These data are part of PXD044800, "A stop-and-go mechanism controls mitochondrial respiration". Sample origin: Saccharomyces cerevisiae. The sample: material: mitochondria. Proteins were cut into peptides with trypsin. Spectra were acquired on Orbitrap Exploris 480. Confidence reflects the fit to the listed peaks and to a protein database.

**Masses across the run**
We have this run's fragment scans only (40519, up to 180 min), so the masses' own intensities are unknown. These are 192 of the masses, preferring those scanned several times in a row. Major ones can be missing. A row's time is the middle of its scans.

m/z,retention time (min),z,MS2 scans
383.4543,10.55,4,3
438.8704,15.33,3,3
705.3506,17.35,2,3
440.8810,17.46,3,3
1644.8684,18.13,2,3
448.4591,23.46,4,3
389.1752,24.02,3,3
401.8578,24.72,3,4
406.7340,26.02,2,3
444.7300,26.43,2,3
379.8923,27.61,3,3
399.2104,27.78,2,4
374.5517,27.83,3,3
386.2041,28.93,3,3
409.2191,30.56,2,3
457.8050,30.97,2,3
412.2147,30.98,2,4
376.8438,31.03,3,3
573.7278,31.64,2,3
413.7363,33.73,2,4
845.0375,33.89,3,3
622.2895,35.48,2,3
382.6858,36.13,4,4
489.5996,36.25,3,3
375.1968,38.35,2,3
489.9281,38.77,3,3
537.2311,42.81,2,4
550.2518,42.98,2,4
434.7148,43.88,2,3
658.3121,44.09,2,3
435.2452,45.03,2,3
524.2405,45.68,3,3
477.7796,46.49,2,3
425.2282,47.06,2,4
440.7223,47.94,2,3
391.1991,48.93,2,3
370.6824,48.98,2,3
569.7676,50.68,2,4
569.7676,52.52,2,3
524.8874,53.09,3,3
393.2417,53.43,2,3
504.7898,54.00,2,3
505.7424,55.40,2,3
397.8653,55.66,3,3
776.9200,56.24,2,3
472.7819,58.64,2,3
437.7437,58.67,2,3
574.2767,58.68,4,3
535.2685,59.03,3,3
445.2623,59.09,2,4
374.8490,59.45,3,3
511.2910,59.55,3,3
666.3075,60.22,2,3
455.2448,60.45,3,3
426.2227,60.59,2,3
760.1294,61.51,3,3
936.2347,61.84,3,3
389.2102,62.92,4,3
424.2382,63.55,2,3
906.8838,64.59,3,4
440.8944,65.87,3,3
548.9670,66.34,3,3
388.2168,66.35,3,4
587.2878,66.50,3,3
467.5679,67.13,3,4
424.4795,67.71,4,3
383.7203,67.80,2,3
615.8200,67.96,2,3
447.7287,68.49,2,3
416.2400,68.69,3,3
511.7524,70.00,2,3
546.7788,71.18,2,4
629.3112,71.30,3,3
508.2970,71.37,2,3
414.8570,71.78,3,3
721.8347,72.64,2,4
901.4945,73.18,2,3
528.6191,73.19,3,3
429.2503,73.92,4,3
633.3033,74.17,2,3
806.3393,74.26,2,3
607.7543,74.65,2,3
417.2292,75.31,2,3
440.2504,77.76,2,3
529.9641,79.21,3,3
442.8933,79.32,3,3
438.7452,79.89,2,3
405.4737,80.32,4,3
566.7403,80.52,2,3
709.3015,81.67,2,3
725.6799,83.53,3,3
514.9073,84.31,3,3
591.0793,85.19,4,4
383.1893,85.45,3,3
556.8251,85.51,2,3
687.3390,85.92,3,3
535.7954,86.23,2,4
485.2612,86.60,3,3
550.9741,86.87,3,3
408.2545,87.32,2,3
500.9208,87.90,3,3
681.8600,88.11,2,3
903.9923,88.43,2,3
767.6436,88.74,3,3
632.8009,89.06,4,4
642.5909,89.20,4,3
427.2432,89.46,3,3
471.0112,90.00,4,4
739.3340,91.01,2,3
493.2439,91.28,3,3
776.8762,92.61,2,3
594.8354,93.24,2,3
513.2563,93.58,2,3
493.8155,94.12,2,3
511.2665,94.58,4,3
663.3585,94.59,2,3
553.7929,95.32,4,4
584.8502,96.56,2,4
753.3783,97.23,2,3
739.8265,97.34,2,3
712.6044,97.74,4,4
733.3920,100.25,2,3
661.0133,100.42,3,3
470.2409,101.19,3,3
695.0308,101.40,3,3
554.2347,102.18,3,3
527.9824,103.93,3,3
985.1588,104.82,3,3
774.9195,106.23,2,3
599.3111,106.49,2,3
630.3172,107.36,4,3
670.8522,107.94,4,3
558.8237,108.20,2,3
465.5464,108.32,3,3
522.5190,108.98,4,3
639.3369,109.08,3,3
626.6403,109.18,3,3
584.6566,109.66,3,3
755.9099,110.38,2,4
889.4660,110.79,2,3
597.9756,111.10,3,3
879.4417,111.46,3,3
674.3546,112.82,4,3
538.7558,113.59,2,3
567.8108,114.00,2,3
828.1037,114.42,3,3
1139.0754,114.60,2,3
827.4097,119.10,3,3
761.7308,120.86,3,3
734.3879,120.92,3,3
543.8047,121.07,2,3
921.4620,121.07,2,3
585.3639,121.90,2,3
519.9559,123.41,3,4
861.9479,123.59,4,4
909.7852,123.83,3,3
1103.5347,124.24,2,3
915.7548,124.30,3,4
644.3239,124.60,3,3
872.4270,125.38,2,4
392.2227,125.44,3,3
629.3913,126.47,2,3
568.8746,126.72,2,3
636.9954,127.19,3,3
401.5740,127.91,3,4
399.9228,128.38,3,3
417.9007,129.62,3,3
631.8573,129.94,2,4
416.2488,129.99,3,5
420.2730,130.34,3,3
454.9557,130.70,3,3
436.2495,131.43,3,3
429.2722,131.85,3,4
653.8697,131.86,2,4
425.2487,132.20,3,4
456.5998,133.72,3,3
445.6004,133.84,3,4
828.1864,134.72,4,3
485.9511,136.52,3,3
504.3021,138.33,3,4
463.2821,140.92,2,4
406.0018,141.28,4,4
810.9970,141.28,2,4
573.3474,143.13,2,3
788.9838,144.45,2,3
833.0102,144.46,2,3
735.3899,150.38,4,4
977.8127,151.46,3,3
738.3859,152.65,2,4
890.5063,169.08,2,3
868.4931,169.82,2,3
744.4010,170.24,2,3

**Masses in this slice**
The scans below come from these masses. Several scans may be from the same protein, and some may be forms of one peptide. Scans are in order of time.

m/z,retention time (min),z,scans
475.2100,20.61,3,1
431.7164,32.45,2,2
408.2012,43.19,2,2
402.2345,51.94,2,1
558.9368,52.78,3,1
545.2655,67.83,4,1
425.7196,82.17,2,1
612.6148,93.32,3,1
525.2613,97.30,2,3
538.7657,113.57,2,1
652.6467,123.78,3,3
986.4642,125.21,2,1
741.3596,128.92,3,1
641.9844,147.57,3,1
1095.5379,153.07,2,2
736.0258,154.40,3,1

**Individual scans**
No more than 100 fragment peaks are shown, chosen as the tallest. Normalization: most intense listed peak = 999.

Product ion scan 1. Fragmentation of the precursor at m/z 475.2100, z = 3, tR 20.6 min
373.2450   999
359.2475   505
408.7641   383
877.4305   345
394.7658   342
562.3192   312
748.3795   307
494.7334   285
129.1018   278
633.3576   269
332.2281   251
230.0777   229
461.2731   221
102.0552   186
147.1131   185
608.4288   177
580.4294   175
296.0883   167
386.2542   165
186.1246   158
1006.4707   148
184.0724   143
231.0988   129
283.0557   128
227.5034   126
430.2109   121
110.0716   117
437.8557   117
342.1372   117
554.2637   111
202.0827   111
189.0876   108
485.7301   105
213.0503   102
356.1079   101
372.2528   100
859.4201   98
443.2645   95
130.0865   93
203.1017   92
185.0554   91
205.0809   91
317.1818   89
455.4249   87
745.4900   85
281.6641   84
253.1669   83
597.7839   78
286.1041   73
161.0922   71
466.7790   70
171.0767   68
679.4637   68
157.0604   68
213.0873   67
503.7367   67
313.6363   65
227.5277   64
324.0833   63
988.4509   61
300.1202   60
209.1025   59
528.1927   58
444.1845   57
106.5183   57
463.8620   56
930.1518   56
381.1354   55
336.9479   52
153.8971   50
Annotated peaks: y1 at 147.1131, y3 at 332.2281, y4 at 461.2731, y5 at 562.3192, y5++ at 281.6641, y6 at 633.3576, y6++ at 317.1818, y7 at 748.3795, y8 at 877.4305, y9 at 1006.4707, y9++ at 503.7367, y10++ at 554.2637, y11++ at 597.7839, b2 at 230.0777, y1-H2O at 129.1018, y1-NH3 at 130.0865, y4-H2O at 443.2645, y8-H2O at 859.4201, y8-H2O++ at 430.2109, y9-H2O at 988.4509, y9-H2O++ at 494.7334, b2-NH3 at 213.0503, a2 at 202.0827, Imm-E at 102.0552
Peptide: NDSTEEDATEGKK
Estimated confidence: 0.99
Protein: Phosphatidylserine decarboxylase proenzyme 1, mitochondrial (PSD1, P39006)

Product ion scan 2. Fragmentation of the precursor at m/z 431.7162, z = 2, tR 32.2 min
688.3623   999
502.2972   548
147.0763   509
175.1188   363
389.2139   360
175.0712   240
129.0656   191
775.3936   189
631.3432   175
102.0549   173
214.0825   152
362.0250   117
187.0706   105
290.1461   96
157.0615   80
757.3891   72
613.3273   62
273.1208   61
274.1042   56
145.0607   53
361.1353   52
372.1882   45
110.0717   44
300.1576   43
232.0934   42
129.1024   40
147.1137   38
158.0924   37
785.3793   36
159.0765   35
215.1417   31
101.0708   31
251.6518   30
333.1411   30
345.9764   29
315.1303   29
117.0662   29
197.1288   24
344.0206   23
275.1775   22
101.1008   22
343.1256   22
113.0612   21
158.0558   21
Annotated peaks: y1 at 175.1188, y2 at 290.1461, y3 at 389.2139, y4 at 502.2972, y4++ at 251.6518, y5 at 631.3432, y6 at 688.3623, y7 at 775.3936, b2 at 175.0712, b3 at 232.0934, b4 at 361.1353, y1-NH3 at 158.0924, y2-NH3 at 273.1208, y3-NH3 at 372.1882, y5-H2O at 613.3273, y7-H2O at 757.3891, b2-H2O at 157.0615, b3-H2O at 214.0825, b4-H2O at 343.1256, a2 at 147.0763, a4 at 333.1411, int(SG-CO) at 117.0662, int(SG) at 145.0607, int(GE-CO) at 159.0765, int(GE) at 187.0706, int(SGE) at 274.1042, int(GEI) at 300.1576, Imm-E at 102.0549
Peptide: SSGEIVDR
Estimated confidence: 0.99
Protein: Phosphatidylserine decarboxylase proenzyme 1, mitochondrial (PSD1, P39006)

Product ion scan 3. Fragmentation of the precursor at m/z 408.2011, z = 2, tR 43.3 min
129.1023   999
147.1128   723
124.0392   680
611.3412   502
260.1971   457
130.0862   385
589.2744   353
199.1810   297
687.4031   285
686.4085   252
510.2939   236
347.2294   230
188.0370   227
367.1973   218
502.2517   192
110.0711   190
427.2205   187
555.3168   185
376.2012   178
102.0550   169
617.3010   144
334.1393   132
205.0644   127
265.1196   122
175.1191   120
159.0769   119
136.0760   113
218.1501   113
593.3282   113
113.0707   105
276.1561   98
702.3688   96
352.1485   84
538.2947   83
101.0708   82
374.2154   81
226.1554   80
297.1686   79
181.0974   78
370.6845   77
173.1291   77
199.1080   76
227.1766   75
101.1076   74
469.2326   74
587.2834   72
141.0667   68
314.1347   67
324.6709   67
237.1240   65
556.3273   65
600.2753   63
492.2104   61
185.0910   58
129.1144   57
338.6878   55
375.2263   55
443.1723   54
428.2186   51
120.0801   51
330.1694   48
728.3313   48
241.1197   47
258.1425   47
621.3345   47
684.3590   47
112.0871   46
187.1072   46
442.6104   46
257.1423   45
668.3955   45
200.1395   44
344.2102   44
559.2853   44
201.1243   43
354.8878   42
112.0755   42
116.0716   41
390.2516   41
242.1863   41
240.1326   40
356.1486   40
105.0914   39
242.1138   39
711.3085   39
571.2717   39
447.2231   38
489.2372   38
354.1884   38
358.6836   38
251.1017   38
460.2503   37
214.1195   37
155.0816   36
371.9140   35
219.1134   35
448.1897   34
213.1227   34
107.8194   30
Annotated peaks: y1 at 147.1128, y2 at 260.1971, y3 at 347.2294, y4 at 510.2939, y5 at 611.3412, b2 at 205.0644, y1-H2O at 129.1023, y1-NH3 at 130.0862, y2-H2O at 242.1863, y5-H2O at 593.3282, y5-H2O++ at 297.1686, y6-H2O++ at 370.6845, b2-CH4SO at 141.0667, b3-CH4SO at 242.1138, b5-CH4SO at 492.2104, p-CH4SO++ at 376.2012, int(TYS-H2O) at 334.1393, int(TYS) at 352.1485, Imm-K at 101.1076, Imm-Y at 136.0760
Peptide: GM[Oxidation]TYSIK
Estimated confidence: 0.99
Protein: Phosphatidylserine decarboxylase proenzyme 1, mitochondrial (PSD1, P39006)
Likely also present: KPTIDLK (2+), giving b2 at 226.1554, y3 at 375.2263, b5 at 555.3168, b6 at 668.3955, y6 at 686.4085

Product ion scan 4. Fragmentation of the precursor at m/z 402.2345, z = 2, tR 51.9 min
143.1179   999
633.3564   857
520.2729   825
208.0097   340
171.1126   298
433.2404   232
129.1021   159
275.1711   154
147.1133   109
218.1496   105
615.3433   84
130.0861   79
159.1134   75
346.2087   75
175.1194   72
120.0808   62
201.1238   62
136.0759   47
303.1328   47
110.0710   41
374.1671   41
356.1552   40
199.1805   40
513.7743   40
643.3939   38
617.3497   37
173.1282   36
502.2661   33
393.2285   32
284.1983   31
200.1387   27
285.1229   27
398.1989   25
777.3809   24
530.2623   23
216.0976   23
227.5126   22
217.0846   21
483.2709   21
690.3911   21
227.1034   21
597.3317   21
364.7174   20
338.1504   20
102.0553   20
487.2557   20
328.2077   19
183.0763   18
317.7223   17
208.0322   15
Annotated peaks: y1 at 147.1133, y2 at 218.1496, y3 at 275.1711, y4 at 346.2087, y5 at 433.2404, y6 at 520.2729, y7 at 633.3564, b2 at 171.1126, b3 at 284.1983, y1-H2O at 129.1021, y1-NH3 at 130.0861, y2-H2O at 200.1387, y2-NH3 at 201.1238, y6-H2O at 502.2661, y7-H2O at 615.3433, y8-H2O++ at 364.7174, a2 at 143.1179, p-H2O++ at 393.2285, int(SAG) at 216.0976
Peptide: GLLSSAGAK
Estimated confidence: 0.99
Protein: Cytochrome b-c1 complex subunit Rieske, mitochondrial (RIP1, P08067)

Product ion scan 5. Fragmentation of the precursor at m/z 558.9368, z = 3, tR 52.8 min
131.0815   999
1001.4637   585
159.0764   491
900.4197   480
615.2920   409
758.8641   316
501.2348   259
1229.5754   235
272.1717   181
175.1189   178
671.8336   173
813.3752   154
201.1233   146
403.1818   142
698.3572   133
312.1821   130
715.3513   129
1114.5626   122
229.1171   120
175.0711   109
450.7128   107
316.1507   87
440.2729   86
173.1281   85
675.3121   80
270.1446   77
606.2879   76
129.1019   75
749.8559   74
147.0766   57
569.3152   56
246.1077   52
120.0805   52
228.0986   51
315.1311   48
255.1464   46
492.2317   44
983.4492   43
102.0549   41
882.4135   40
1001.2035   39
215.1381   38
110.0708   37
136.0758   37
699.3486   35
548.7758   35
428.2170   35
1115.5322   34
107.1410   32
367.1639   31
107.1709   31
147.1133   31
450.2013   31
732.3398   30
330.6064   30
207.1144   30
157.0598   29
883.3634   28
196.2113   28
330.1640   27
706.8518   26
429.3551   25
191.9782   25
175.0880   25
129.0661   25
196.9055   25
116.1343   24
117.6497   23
Annotated peaks: y1 at 175.1189, y3 at 440.2729, y4 at 569.3152, y5 at 698.3572, y7 at 900.4197, y7++ at 450.7128, y8 at 1001.4637, y8++ at 501.2348, y10 at 1229.5754, y10++ at 615.2920, y11++ at 671.8336, y12++ at 715.3513, y13++ at 758.8641, b2 at 159.0764, b3 at 246.1077, y7-H2O at 882.4135, y8-H2O at 983.4492, y8-H2O++ at 492.2317, y9-H2O++ at 548.7758, y10-H2O++ at 606.2879, y13-H2O++ at 749.8559, b3-H2O at 228.0986, b4-H2O at 315.1311, b5-H2O at 428.2170, a2 at 131.0815, int(SS-CO) at 147.0766, int(SS-H2O) at 157.0598, int(SL-CO) at 173.1281, int(SS) at 175.0711, int(SL) at 201.1233, int(LT) at 215.1381, int(LD) at 229.1171, int(SLD) at 316.1507, int(DLT) at 330.1640, int(SSLD) at 403.1818, Imm-E at 102.0549, Imm-H at 110.0708
Peptide: SASSLDLTSDEEKHR
Estimated confidence: 0.99
Protein: Phosphatidylserine decarboxylase proenzyme 1, mitochondrial (PSD1, P39006)

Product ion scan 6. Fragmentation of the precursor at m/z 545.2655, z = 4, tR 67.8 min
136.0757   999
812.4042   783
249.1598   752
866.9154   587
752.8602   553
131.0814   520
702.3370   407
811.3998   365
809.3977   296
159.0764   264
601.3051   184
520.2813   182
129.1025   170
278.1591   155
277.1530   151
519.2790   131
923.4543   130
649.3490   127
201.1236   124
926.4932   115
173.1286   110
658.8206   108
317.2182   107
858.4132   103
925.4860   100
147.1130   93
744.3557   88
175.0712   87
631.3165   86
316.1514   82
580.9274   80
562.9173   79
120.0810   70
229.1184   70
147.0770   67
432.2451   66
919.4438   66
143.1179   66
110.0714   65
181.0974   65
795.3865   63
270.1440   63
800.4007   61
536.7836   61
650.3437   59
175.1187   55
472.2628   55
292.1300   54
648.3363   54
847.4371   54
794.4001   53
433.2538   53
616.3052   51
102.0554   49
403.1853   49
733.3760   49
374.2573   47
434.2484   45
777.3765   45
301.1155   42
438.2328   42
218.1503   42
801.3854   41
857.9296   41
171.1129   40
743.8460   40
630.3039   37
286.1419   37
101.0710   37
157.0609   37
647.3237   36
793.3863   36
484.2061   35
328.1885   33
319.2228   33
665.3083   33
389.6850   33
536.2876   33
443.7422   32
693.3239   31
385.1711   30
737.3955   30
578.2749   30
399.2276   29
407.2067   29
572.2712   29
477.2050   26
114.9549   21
Relative to scan 5, this peptide measures about 503.24 Da heavier. The peaks in common include scan 5's b2 and y1. Shifted by that mass, divided by the ion's charge: scan 5's y7++ to 702.3370 (y11++ here), y8++ to 752.8602 (y12++ here), y10++ to 866.9154 (y14++ here), y11++ to 923.4543 (y15++ here).
Annotated peaks: y1 at 175.1187, y7++ at 472.2628, y8++ at 536.7836, y9++ at 601.3051, y10++ at 658.8206, y11++ at 702.3370, y12++ at 752.8602, y13++ at 809.3977, y14++ at 866.9154, y14+++ at 578.2749, y15++ at 923.4543, b2 at 159.0764, y7-NH3 at 926.4932, y11-H2O++ at 693.3239, y12-H2O++ at 743.8460, y13-H2O++ at 800.4007, a2 at 131.0814, int(SLD) at 316.1514, Imm-E at 102.0554, Imm-H at 110.0714, Imm-F at 120.0810
Peptide: SASSLDLTSDEEKHREFAR
Estimated confidence: 0.99
Protein: Phosphatidylserine decarboxylase proenzyme 1, mitochondrial (PSD1, P39006)

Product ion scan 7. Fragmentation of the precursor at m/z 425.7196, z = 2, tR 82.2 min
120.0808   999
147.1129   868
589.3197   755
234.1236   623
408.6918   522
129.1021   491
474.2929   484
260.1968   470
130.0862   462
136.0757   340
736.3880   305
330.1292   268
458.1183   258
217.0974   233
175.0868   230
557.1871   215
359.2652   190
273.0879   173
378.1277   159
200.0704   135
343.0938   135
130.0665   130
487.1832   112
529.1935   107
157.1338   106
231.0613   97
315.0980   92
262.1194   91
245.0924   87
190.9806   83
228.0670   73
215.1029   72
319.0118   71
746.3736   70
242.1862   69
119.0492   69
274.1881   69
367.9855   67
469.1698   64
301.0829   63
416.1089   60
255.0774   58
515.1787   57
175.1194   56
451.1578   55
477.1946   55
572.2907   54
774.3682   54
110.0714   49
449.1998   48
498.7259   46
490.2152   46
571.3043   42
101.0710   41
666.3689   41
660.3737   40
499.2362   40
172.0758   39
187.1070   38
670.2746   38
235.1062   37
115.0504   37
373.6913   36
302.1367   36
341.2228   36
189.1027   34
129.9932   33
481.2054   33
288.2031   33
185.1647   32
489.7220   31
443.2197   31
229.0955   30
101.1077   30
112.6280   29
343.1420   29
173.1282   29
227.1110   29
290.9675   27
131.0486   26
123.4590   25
Annotated peaks: y1 at 147.1129, y2 at 260.1968, y3 at 359.2652, y4 at 474.2929, y5 at 589.3197, y6 at 736.3880, b2 at 262.1194, y1-H2O at 129.1021, y1-NH3 at 130.0862, y2-H2O at 242.1862, y5-H2O at 571.3043, y5-NH3 at 572.2907, b2-NH3 at 245.0924, a2 at 234.1236, int(DV-CO) at 187.1070, int(DV) at 215.1029, int(DD) at 231.0613, int(DDV) at 330.1292, int(FDD) at 378.1277, int(FDDV) at 477.1946, Imm-K at 101.1077, Imm-F at 120.0808
Peptide: NFDDVLK
Estimated confidence: 0.99
Protein: Cytochrome b-c1 complex subunit Rieske, mitochondrial (RIP1, P08067)

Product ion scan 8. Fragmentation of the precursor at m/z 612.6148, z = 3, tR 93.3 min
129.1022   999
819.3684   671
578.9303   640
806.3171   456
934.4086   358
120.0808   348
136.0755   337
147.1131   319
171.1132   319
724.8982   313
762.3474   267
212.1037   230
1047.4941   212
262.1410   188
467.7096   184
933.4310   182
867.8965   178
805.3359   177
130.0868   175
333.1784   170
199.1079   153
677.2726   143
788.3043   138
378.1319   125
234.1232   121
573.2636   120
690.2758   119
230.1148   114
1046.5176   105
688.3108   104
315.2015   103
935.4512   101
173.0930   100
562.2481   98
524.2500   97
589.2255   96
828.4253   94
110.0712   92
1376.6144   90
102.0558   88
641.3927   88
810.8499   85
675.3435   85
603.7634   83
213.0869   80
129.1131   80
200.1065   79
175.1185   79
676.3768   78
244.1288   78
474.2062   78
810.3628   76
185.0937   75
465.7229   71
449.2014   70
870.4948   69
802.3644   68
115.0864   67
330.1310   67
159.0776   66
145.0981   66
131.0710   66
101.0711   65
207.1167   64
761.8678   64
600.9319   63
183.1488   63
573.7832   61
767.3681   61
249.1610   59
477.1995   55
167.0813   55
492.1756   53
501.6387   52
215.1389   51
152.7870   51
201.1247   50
Annotated peaks: y1 at 147.1131, y2 at 262.1410, y3 at 333.1784, y5 at 562.2481, y6 at 677.2726, y7 at 806.3171, y8 at 934.4086, y8++ at 467.7096, y9 at 1047.4941, y9++ at 524.2500, y10++ at 573.7832, y12 at 1376.6144, y13++ at 762.3474, y14++ at 819.3684, y15++ at 867.8965, y15+++ at 578.9303, b2 at 199.1079, b6 at 690.2758, y1-H2O at 129.1022, y1-NH3 at 130.0868, y2-H2O at 244.1288, y6-H2O++ at 330.1310, y7-H2O at 788.3043, y14-H2O++ at 810.3628, y14-NH3++ at 810.8499, a2 at 171.1132, int(PN) at 212.1037, int(FDD) at 378.1319, int(FDDV) at 477.1995, int(NFDD) at 492.1756, int(PNFDD) at 589.2255, Imm-E at 102.0558, Imm-F at 120.0808
Peptide: TPNFDDVLKEN[Deamidated]NDADK
Estimated confidence: 0.95
Could also be: TPNFDDVLKENN[Deamidated]DADK [0.05]
Protein: Cytochrome b-c1 complex subunit Rieske, mitochondrial (RIP1, P08067)

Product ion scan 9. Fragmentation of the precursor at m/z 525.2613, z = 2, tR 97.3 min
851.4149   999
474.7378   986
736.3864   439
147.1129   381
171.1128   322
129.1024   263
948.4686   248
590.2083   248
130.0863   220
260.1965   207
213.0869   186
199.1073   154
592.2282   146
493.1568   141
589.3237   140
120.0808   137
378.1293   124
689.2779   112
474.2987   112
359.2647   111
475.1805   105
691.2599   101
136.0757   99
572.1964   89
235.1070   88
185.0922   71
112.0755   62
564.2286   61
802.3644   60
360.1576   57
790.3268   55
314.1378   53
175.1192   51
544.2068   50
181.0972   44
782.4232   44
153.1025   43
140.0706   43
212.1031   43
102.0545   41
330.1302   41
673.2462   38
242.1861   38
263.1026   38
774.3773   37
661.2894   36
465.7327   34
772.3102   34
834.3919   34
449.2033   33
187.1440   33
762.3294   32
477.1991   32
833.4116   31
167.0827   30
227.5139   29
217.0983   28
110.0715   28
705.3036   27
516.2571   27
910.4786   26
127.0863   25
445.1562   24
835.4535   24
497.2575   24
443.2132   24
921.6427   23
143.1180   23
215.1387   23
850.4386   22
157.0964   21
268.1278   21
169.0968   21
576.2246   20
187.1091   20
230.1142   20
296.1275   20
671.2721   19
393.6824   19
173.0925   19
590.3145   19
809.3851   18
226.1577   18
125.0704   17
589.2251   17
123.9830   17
Compared with scan 8, the neutral mass is about 786.31 Da lighter. Shared peaks include that scan's b2 and y1. Moved by the same mass, divided by the ion's charge: that scan's y15++ to 474.7378 (y8++ here).
Annotated peaks: y1 at 147.1129, y2 at 260.1965, y3 at 359.2647, y4 at 474.2987, y5 at 589.3237, y6 at 736.3864, y7 at 851.4149, y8 at 948.4686, y8++ at 474.7378, b2 at 199.1073, b3 at 314.1378, b5 at 576.2246, b6 at 691.2599, b7 at 790.3268, y1-H2O at 129.1024, y1-NH3 at 130.0863, y2-H2O at 242.1861, y7-H2O at 833.4116, y7-NH3 at 834.3919, y8-H2O++ at 465.7327, b2-H2O at 181.0972, b3-H2O at 296.1275, b6-H2O at 673.2462, b7-H2O at 772.3102, a2 at 171.1128, a7 at 762.3294, p-H2O++ at 516.2571, int(PN[Deamidated]-CO) at 185.0922, int(PN[Deamidated]) at 213.0869, int(N[Deamidated]F-CO) at 235.1070, int(N[Deamidated]F) at 263.1026, int(DDV) at 330.1302, int(PN[Deamidated]F) at 360.1576, int(N[Deamidated]FD) at 378.1293, int(DDVL) at 443.2132, int(PN[Deamidated]FD) at 475.1805, int(FDDV) at 477.1991, int(N[Deamidated]FDD) at 493.1568, int(PN[Deamidated]FDD) at 590.2083, int(PN[Deamidated]FDDV) at 689.2779, Imm-F at 120.0808
Peptide: TPN[Deamidated]FDDVLK
Estimated confidence: 0.99
Protein: Cytochrome b-c1 complex subunit Rieske, mitochondrial (RIP1, P08067)

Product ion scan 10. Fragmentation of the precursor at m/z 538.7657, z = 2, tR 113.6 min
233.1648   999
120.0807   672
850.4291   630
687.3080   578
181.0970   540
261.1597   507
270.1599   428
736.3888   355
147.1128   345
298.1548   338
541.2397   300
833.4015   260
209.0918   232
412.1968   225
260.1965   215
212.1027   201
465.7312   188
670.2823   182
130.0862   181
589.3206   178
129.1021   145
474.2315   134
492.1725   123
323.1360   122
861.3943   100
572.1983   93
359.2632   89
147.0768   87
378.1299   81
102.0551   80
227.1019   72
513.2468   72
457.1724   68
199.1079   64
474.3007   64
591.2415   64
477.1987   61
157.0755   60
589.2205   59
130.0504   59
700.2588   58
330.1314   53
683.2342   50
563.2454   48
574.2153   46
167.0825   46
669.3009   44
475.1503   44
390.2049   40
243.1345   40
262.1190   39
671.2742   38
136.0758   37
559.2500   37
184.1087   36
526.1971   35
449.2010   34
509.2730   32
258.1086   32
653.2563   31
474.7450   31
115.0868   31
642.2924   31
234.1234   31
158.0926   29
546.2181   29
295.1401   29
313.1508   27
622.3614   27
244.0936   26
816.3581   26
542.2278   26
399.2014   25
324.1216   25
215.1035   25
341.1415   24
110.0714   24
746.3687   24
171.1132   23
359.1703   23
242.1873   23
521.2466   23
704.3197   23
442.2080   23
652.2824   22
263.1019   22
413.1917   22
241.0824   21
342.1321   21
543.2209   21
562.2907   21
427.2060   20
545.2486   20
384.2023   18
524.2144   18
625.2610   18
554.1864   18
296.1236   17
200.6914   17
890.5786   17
Compared with scan 9, the neutral mass is about 27.01 Da heavier. The peaks in common include that scan's y1, y2, y3, y4, y5 and y6. Moved by the same mass: scan 9's b3 to 341.1415.
Annotated peaks: y1 at 147.1128, y2 at 260.1965, y3 at 359.2632, y4 at 474.3007, y5 at 589.3206, y6 at 736.3888, y7 at 850.4291, b1 at 130.0504, b2 at 227.1019, b3 at 341.1415, y1-H2O at 129.1021, y1-NH3 at 130.0862, y2-H2O at 242.1873, y7-NH3 at 833.4015, y8-NH3++ at 465.7312, b2-H2O at 209.0918, b3-H2O at 323.1360, b3-NH3 at 324.1216, b6-H2O at 700.2588, a1 at 102.0551, a2 at 199.1079, a3 at 313.1508, int(DDV) at 330.1314, int(PNF) at 359.1703, int(FDD) at 378.1299, int(FDDV) at 477.1987, int(NFDD) at 492.1725, int(PNFDD) at 589.2205, Imm-F at 120.0807
Peptide: [Formyl]-TPNFDDVLK
Estimated confidence: 0.80
Could also be: T[Formyl]PNFDDVLK [0.05]
Protein: Cytochrome b-c1 complex subunit Rieske, mitochondrial (RIP1, P08067)

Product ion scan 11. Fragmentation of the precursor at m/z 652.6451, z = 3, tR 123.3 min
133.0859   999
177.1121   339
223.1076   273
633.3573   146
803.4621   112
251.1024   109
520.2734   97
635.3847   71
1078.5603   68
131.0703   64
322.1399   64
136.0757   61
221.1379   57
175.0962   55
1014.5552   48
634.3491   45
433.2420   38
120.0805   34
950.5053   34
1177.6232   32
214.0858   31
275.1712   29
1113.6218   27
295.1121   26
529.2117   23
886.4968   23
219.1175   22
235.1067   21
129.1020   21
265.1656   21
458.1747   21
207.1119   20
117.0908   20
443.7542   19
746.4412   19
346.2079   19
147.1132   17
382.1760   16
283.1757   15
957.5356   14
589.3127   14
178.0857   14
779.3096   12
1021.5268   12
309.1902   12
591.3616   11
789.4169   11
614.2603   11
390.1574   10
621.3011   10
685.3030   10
Against scan 4, the neutral mass is about 1152.46 Da heavier. Shared peaks include that scan's y1, y3, y4, y5, y6 and y7.
Annotated peaks: y1 at 147.1132, y3 at 275.1712, y4 at 346.2079, y5 at 433.2420, y6 at 520.2734, y7 at 633.3573, y8 at 746.4412, y9 at 803.4621, y10 at 950.5053, y11 at 1021.5268, y12 at 1078.5603, y13 at 1177.6232, y13++ at 589.3127, b2 at 251.1024, b3 at 322.1399, b6 at 779.3096, y1-H2O at 129.1020, y10-CH4SO at 886.4968, y11-CH4SO at 957.5356, y12-CH4SO at 1014.5552, y13-CH4SO at 1113.6218, b5-H2O at 614.2603, a2 at 223.1076, int(AYF) at 382.1760, int(YFM[Oxidation]) at 458.1747, int(AYFM[Oxidation]) at 529.2117, Imm-F at 120.0805, Imm-Y at 136.0757
Peptide: SYAYFM[Oxidation]VGAM[Oxidation]GLLSSAGAK
Estimated confidence: 0.99
Protein: Cytochrome b-c1 complex subunit Rieske, mitochondrial (RIP1, P08067)

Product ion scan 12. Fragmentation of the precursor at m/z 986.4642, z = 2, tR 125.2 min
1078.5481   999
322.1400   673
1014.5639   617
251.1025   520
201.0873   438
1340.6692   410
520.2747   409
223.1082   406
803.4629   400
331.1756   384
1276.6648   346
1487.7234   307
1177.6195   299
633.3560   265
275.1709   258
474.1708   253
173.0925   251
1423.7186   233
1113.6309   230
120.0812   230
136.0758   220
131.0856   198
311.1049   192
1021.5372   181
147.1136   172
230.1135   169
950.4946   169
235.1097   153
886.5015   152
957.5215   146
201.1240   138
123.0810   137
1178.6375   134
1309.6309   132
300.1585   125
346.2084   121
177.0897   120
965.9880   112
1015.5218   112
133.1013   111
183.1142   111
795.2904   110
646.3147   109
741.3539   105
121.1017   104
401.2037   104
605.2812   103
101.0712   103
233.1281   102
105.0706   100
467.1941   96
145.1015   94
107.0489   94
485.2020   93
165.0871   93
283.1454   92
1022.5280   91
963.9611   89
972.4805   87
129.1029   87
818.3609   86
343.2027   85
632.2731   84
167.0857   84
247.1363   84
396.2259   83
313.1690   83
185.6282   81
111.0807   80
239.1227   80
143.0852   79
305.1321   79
Compared with scan 11, this peptide measures about 16.00 Da heavier. Recurring here: that scan's y4, y6, y7, y9, y10, y11, y12 and y13.
Annotated peaks: y1 at 147.1136, y3 at 275.1709, y4 at 346.2084, y6 at 520.2747, y7 at 633.3560, y9 at 803.4629, y10 at 950.4946, y11 at 1021.5372, y12 at 1078.5481, y13 at 1177.6195, y14 at 1340.6692, y15 at 1487.7234, b2 at 251.1025, b3 at 322.1400, b4 at 485.2020, b5 at 632.2731, b6 at 795.2904, y1-H2O at 129.1029, y2-NH3 at 201.1240, y10-CH4SO at 886.5015, y12-CH4SO at 1014.5639, y13-CH4SO at 1113.6309, y14-CH4SO at 1276.6648, y15-CH4SO at 1423.7186, b4-H2O at 467.1941, a2 at 223.1082, int(YA) at 235.1097, int(FM[Dioxidation]) at 311.1049, int(YFM[Dioxidation]) at 474.1708, Imm-F at 120.0812, Imm-Y at 136.0758
Peptide: SYAYFM[Dioxidation]VGAM[Oxidation]GLLSSAGAK
Estimated confidence: 0.90
Protein: Cytochrome b-c1 complex subunit Rieske, mitochondrial (RIP1, P08067)

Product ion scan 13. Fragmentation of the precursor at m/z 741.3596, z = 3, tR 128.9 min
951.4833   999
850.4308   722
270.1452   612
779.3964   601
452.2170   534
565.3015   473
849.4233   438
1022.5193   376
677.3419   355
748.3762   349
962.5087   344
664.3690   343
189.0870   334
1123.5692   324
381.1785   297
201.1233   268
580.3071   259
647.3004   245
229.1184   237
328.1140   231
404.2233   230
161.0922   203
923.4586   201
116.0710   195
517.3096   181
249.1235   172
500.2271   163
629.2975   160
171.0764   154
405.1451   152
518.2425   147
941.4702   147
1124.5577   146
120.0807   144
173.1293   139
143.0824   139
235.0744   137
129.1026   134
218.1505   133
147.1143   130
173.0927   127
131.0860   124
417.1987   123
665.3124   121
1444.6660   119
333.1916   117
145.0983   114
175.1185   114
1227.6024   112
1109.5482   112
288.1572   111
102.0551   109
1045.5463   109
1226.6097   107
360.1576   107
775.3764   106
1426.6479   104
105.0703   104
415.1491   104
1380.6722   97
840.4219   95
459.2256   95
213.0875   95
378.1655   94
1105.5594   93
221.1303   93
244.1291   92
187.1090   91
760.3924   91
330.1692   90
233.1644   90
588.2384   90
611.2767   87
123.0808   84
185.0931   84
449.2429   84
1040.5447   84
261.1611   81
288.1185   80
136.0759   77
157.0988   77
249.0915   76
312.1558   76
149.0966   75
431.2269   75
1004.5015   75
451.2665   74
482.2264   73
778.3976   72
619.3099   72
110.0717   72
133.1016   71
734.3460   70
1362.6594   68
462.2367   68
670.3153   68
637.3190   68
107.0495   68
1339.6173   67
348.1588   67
Annotated peaks: y1 at 147.1143, y2 at 218.1505, y3 at 381.1785, y4 at 452.2170, y5 at 565.3015, y6 at 664.3690, y7 at 779.3964, y8 at 850.4308, y9 at 951.4833, y10 at 1022.5193, y11 at 1123.5692, y14 at 1444.6660, b2 at 189.0870, b3 at 288.1572, b4 at 417.1987, b5 at 518.2425, b6 at 665.3124, b7 at 778.3976, y1-H2O at 129.1026, y2-NH3 at 201.1233, y10-H2O at 1004.5015, y11-H2O at 1105.5594, y13-H2O at 1339.6173, y13-H2O++ at 670.3153, y14-CH4SO at 1380.6722, y14-H2O at 1426.6479, b2-H2O at 171.0764, b3-H2O at 270.1452, b6-H2O at 647.3004, b7-H2O at 760.3924, a2 at 161.0922, a6 at 637.3190, int(TA-CO) at 145.0983, int(TA) at 173.0927, int(TF-CO) at 221.1303, int(VE) at 229.1184, int(FI-CO) at 233.1644, int(SM[Oxidation]) at 235.0744, int(ATA) at 244.1291, int(M[Oxidation]T) at 249.0915, int(TF) at 249.1235, int(FI) at 261.1611, int(TAD) at 288.1185, int(LAM[Dioxidation]) at 348.1588, int(ETF-H2O) at 360.1576, int(ETF) at 378.1655, int(TFIS) at 449.2429, Imm-E at 102.0551, Imm-F at 120.0807
Peptide: STVETFISSM[Oxidation]TATADVLAM[Dioxidation]AK
Estimated confidence: 0.90
Protein: Cytochrome b-c1 complex subunit Rieske, mitochondrial (RIP1, P08067)

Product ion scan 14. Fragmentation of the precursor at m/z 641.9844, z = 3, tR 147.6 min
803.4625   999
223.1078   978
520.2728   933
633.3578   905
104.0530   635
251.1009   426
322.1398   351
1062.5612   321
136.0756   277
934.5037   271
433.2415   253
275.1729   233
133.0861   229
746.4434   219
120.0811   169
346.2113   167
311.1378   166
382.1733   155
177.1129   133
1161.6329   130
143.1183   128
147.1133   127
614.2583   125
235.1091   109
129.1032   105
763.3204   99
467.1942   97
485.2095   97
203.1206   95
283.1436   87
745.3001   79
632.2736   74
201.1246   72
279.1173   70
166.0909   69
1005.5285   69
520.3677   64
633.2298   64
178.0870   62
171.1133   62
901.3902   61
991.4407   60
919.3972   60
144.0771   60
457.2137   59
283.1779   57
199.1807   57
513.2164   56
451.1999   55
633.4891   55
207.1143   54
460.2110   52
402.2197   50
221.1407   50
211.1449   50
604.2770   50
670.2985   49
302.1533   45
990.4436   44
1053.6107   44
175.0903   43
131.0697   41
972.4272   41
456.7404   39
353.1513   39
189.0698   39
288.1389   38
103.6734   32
Relative to scan 11, this peptide measures about 31.98 Da lighter. Recurring here: scan 11's y1, y3, y4, y5, y6, y7, y8 and y9.
Annotated peaks: y1 at 147.1133, y3 at 275.1729, y4 at 346.2113, y5 at 433.2415, y6 at 520.2728, y7 at 633.3578, y8 at 746.4434, y9 at 803.4625, y10 at 934.5037, y11 at 1005.5285, y12 at 1062.5612, y13 at 1161.6329, b2 at 251.1009, b3 at 322.1398, b4 at 485.2095, b5 at 632.2736, b6 at 763.3204, b8 at 919.3972, b9 at 990.4436, y1-H2O at 129.1032, y2-NH3 at 201.1246, b4-H2O at 467.1942, b5-H2O at 614.2583, b6-H2O at 745.3001, b8-H2O at 901.3902, b9-H2O at 972.4272, a2 at 223.1078, a5 at 604.2770, int(GL-CO) at 143.1183, int(GL) at 171.1133, int(MG) at 189.0698, int(YA-CO) at 207.1143, int(YA) at 235.1091, int(FM) at 279.1173, int(YF-CO) at 283.1436, int(MVG) at 288.1389, int(MGL) at 302.1533, int(YF) at 311.1378, int(AYFM) at 513.2164, Imm-M at 104.0530, Imm-F at 120.0811, Imm-Y at 136.0756
Peptide: SYAYFMVGAMGLLSSAGAK
Estimated confidence: 0.99
Protein: Cytochrome b-c1 complex subunit Rieske, mitochondrial (RIP1, P08067)

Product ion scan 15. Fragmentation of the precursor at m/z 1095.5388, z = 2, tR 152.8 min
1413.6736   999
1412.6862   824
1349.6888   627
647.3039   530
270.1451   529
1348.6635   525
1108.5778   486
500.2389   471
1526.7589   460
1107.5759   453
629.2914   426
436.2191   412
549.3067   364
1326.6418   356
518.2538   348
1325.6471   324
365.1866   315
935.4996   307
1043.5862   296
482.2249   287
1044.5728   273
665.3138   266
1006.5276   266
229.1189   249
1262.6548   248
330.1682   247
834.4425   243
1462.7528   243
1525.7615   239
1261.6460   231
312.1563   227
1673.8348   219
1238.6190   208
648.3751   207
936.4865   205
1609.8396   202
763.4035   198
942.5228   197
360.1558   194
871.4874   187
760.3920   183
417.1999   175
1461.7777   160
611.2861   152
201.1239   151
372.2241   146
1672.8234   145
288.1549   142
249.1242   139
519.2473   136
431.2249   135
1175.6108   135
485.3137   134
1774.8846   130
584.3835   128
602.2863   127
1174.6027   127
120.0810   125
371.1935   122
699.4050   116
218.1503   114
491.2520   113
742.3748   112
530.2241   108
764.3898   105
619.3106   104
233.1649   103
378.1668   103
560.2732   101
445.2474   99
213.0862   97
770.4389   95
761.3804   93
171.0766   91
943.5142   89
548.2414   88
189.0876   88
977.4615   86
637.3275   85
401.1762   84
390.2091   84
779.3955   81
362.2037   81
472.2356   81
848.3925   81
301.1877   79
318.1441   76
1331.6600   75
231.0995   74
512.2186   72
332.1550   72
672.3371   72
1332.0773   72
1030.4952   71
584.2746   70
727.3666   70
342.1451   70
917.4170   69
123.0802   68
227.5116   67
Relative to scan 13, the neutral mass is about 31.99 Da lighter. The peaks in common include that scan's b2, b3, b4, b5, b6 and y2. Moved by the same mass: that scan's y14 to 1412.6862.
Annotated peaks: y2 at 218.1503, y3 at 365.1866, y4 at 436.2191, y5 at 549.3067, y6 at 648.3751, y7 at 763.4035, y8 at 834.4425, y9 at 935.4996, y10 at 1006.5276, y11 at 1107.5759, y12 at 1238.6190, y13 at 1325.6471, y14 at 1412.6862, y15 at 1525.7615, y16 at 1672.8234, b2 at 189.0876, b3 at 288.1549, b4 at 417.1999, b5 at 518.2538, b6 at 665.3138, y2-NH3 at 201.1239, y3-CH4SO at 301.1877, y4-CH4SO at 372.2241, y7-CH4SO at 699.4050, y8-CH4SO at 770.4389, y9-CH4SO at 871.4874, y10-CH4SO at 942.5228, y13-CH4SO at 1261.6460, b2-H2O at 171.0766, b3-H2O at 270.1451, b5-H2O at 500.2389, b6-H2O at 647.3039, b7-H2O at 760.3920, int(TVE-H2O) at 312.1563, int(TVE) at 330.1682, int(ETF-H2O) at 360.1558, int(ETF) at 378.1668, int(ETFI) at 491.2520, Imm-F at 120.0810, y11 13C at 1108.5778, y13-CH4SO 13C at 1262.6548, y13 13C at 1326.6418, y16 13C at 1673.8348
Peptide: STVETFISSMTATADVLAM[Oxidation]AK
Estimated confidence: 0.99
Protein: Cytochrome b-c1 complex subunit Rieske, mitochondrial (RIP1, P08067)

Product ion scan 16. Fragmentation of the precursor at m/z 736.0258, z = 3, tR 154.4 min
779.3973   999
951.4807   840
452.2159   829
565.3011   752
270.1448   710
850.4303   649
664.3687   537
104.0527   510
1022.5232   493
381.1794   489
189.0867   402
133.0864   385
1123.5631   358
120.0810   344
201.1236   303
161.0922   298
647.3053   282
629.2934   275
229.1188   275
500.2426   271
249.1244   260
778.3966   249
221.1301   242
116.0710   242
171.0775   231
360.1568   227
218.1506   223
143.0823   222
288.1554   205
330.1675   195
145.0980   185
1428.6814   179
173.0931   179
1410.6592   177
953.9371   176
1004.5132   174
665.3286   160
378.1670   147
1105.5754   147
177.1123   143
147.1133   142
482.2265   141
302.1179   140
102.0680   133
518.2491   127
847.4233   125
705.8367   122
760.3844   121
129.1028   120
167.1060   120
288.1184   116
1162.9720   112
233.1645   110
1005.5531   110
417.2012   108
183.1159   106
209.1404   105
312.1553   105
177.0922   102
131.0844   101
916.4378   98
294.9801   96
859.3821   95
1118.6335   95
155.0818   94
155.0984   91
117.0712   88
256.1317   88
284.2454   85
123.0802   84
Relative to scan 13, the neutral mass is about 16.00 Da lighter. Shared peaks include that scan's y4, y5, y6, y7, y8, y9, y10 and y11. Shifted by that mass: scan 13's y14 to 1428.6814.
Annotated peaks: y1 at 147.1133, y2 at 218.1506, y3 at 381.1794, y4 at 452.2159, y5 at 565.3011, y6 at 664.3687, y7 at 779.3973, y8 at 850.4303, y9 at 951.4807, y10 at 1022.5232, y11 at 1123.5631, y14 at 1428.6814, b2 at 189.0867, b3 at 288.1554, b4 at 417.2012, b5 at 518.2491, b7 at 778.3966, y1-H2O at 129.1028, y2-NH3 at 201.1236, y10-H2O at 1004.5132, y14-H2O at 1410.6592, y14-H2O++ at 705.8367, b2-H2O at 171.0775, b3-H2O at 270.1448, b5-H2O at 500.2426, b6-H2O at 647.3053, b7-H2O at 760.3844, b8-H2O at 847.4233, a2 at 161.0922, int(TA-CO) at 145.0980, int(TA-H2O) at 155.0818, int(TA) at 173.0931, int(TF-CO) at 221.1301, int(VE) at 229.1188, int(TF) at 249.1244, int(TAD) at 288.1184, int(TVE-H2O) at 312.1553, int(TVE) at 330.1675, int(ETF-H2O) at 360.1568, int(ETF) at 378.1670, Imm-M at 104.0527, Imm-F at 120.0810
Peptide: STVETFISSMTATADVLAM[Dioxidation]AK
Estimated confidence: 0.90
Protein: Cytochrome b-c1 complex subunit Rieske, mitochondrial (RIP1, P08067)

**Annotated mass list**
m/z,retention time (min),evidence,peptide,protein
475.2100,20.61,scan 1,NDSTEEDATEGKK,PSD1
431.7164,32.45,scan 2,SSGEIVDR,PSD1
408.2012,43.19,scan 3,GM[Oxidation]TYSIK,PSD1
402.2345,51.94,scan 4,GLLSSAGAK,RIP1
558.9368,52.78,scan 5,SASSLDLTSDEEKHR,PSD1
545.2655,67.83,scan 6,SASSLDLTSDEEKHREFAR,PSD1
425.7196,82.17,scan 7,NFDDVLK,RIP1
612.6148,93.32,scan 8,TPNFDDVLKEN[Deamidated]NDADK (site uncertain),RIP1
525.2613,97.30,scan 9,TPN[Deamidated]FDDVLK,RIP1
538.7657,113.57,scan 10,[Formyl]-TPNFDDVLK (site uncertain),RIP1
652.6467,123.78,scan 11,SYAYFM[Oxidation]VGAM[Oxidation]GLLSSAGAK,RIP1
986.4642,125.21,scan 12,SYAYFM[Dioxidation]VGAM[Oxidation]GLLSSAGAK,RIP1
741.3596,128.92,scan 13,STVETFISSM[Oxidation]TATADVLAM[Dioxidation]AK,RIP1
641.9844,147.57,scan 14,SYAYFMVGAMGLLSSAGAK,RIP1
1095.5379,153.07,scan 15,STVETFISSMTATADVLAM[Oxidation]AK,RIP1
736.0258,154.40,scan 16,STVETFISSMTATADVLAM[Dioxidation]AK,RIP1

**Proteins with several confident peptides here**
- Scans 1, 2, 3, 5 and 6: 5 peptides of Phosphatidylserine decarboxylase proenzyme 1, mitochondrial (PSD1, P39006). These scans cover residues 55-62, 98-110, 231-237 and 251-269 of its 500 residues.
- Scans 4, 7, 8, 9, 10, 11, 12, 13, 14, 15 and 16: 6 peptides of Cytochrome b-c1 complex subunit Rieske, mitochondrial (RIP1, P08067). These scans cover residues 36-51 and 54-93 of its 215 residues.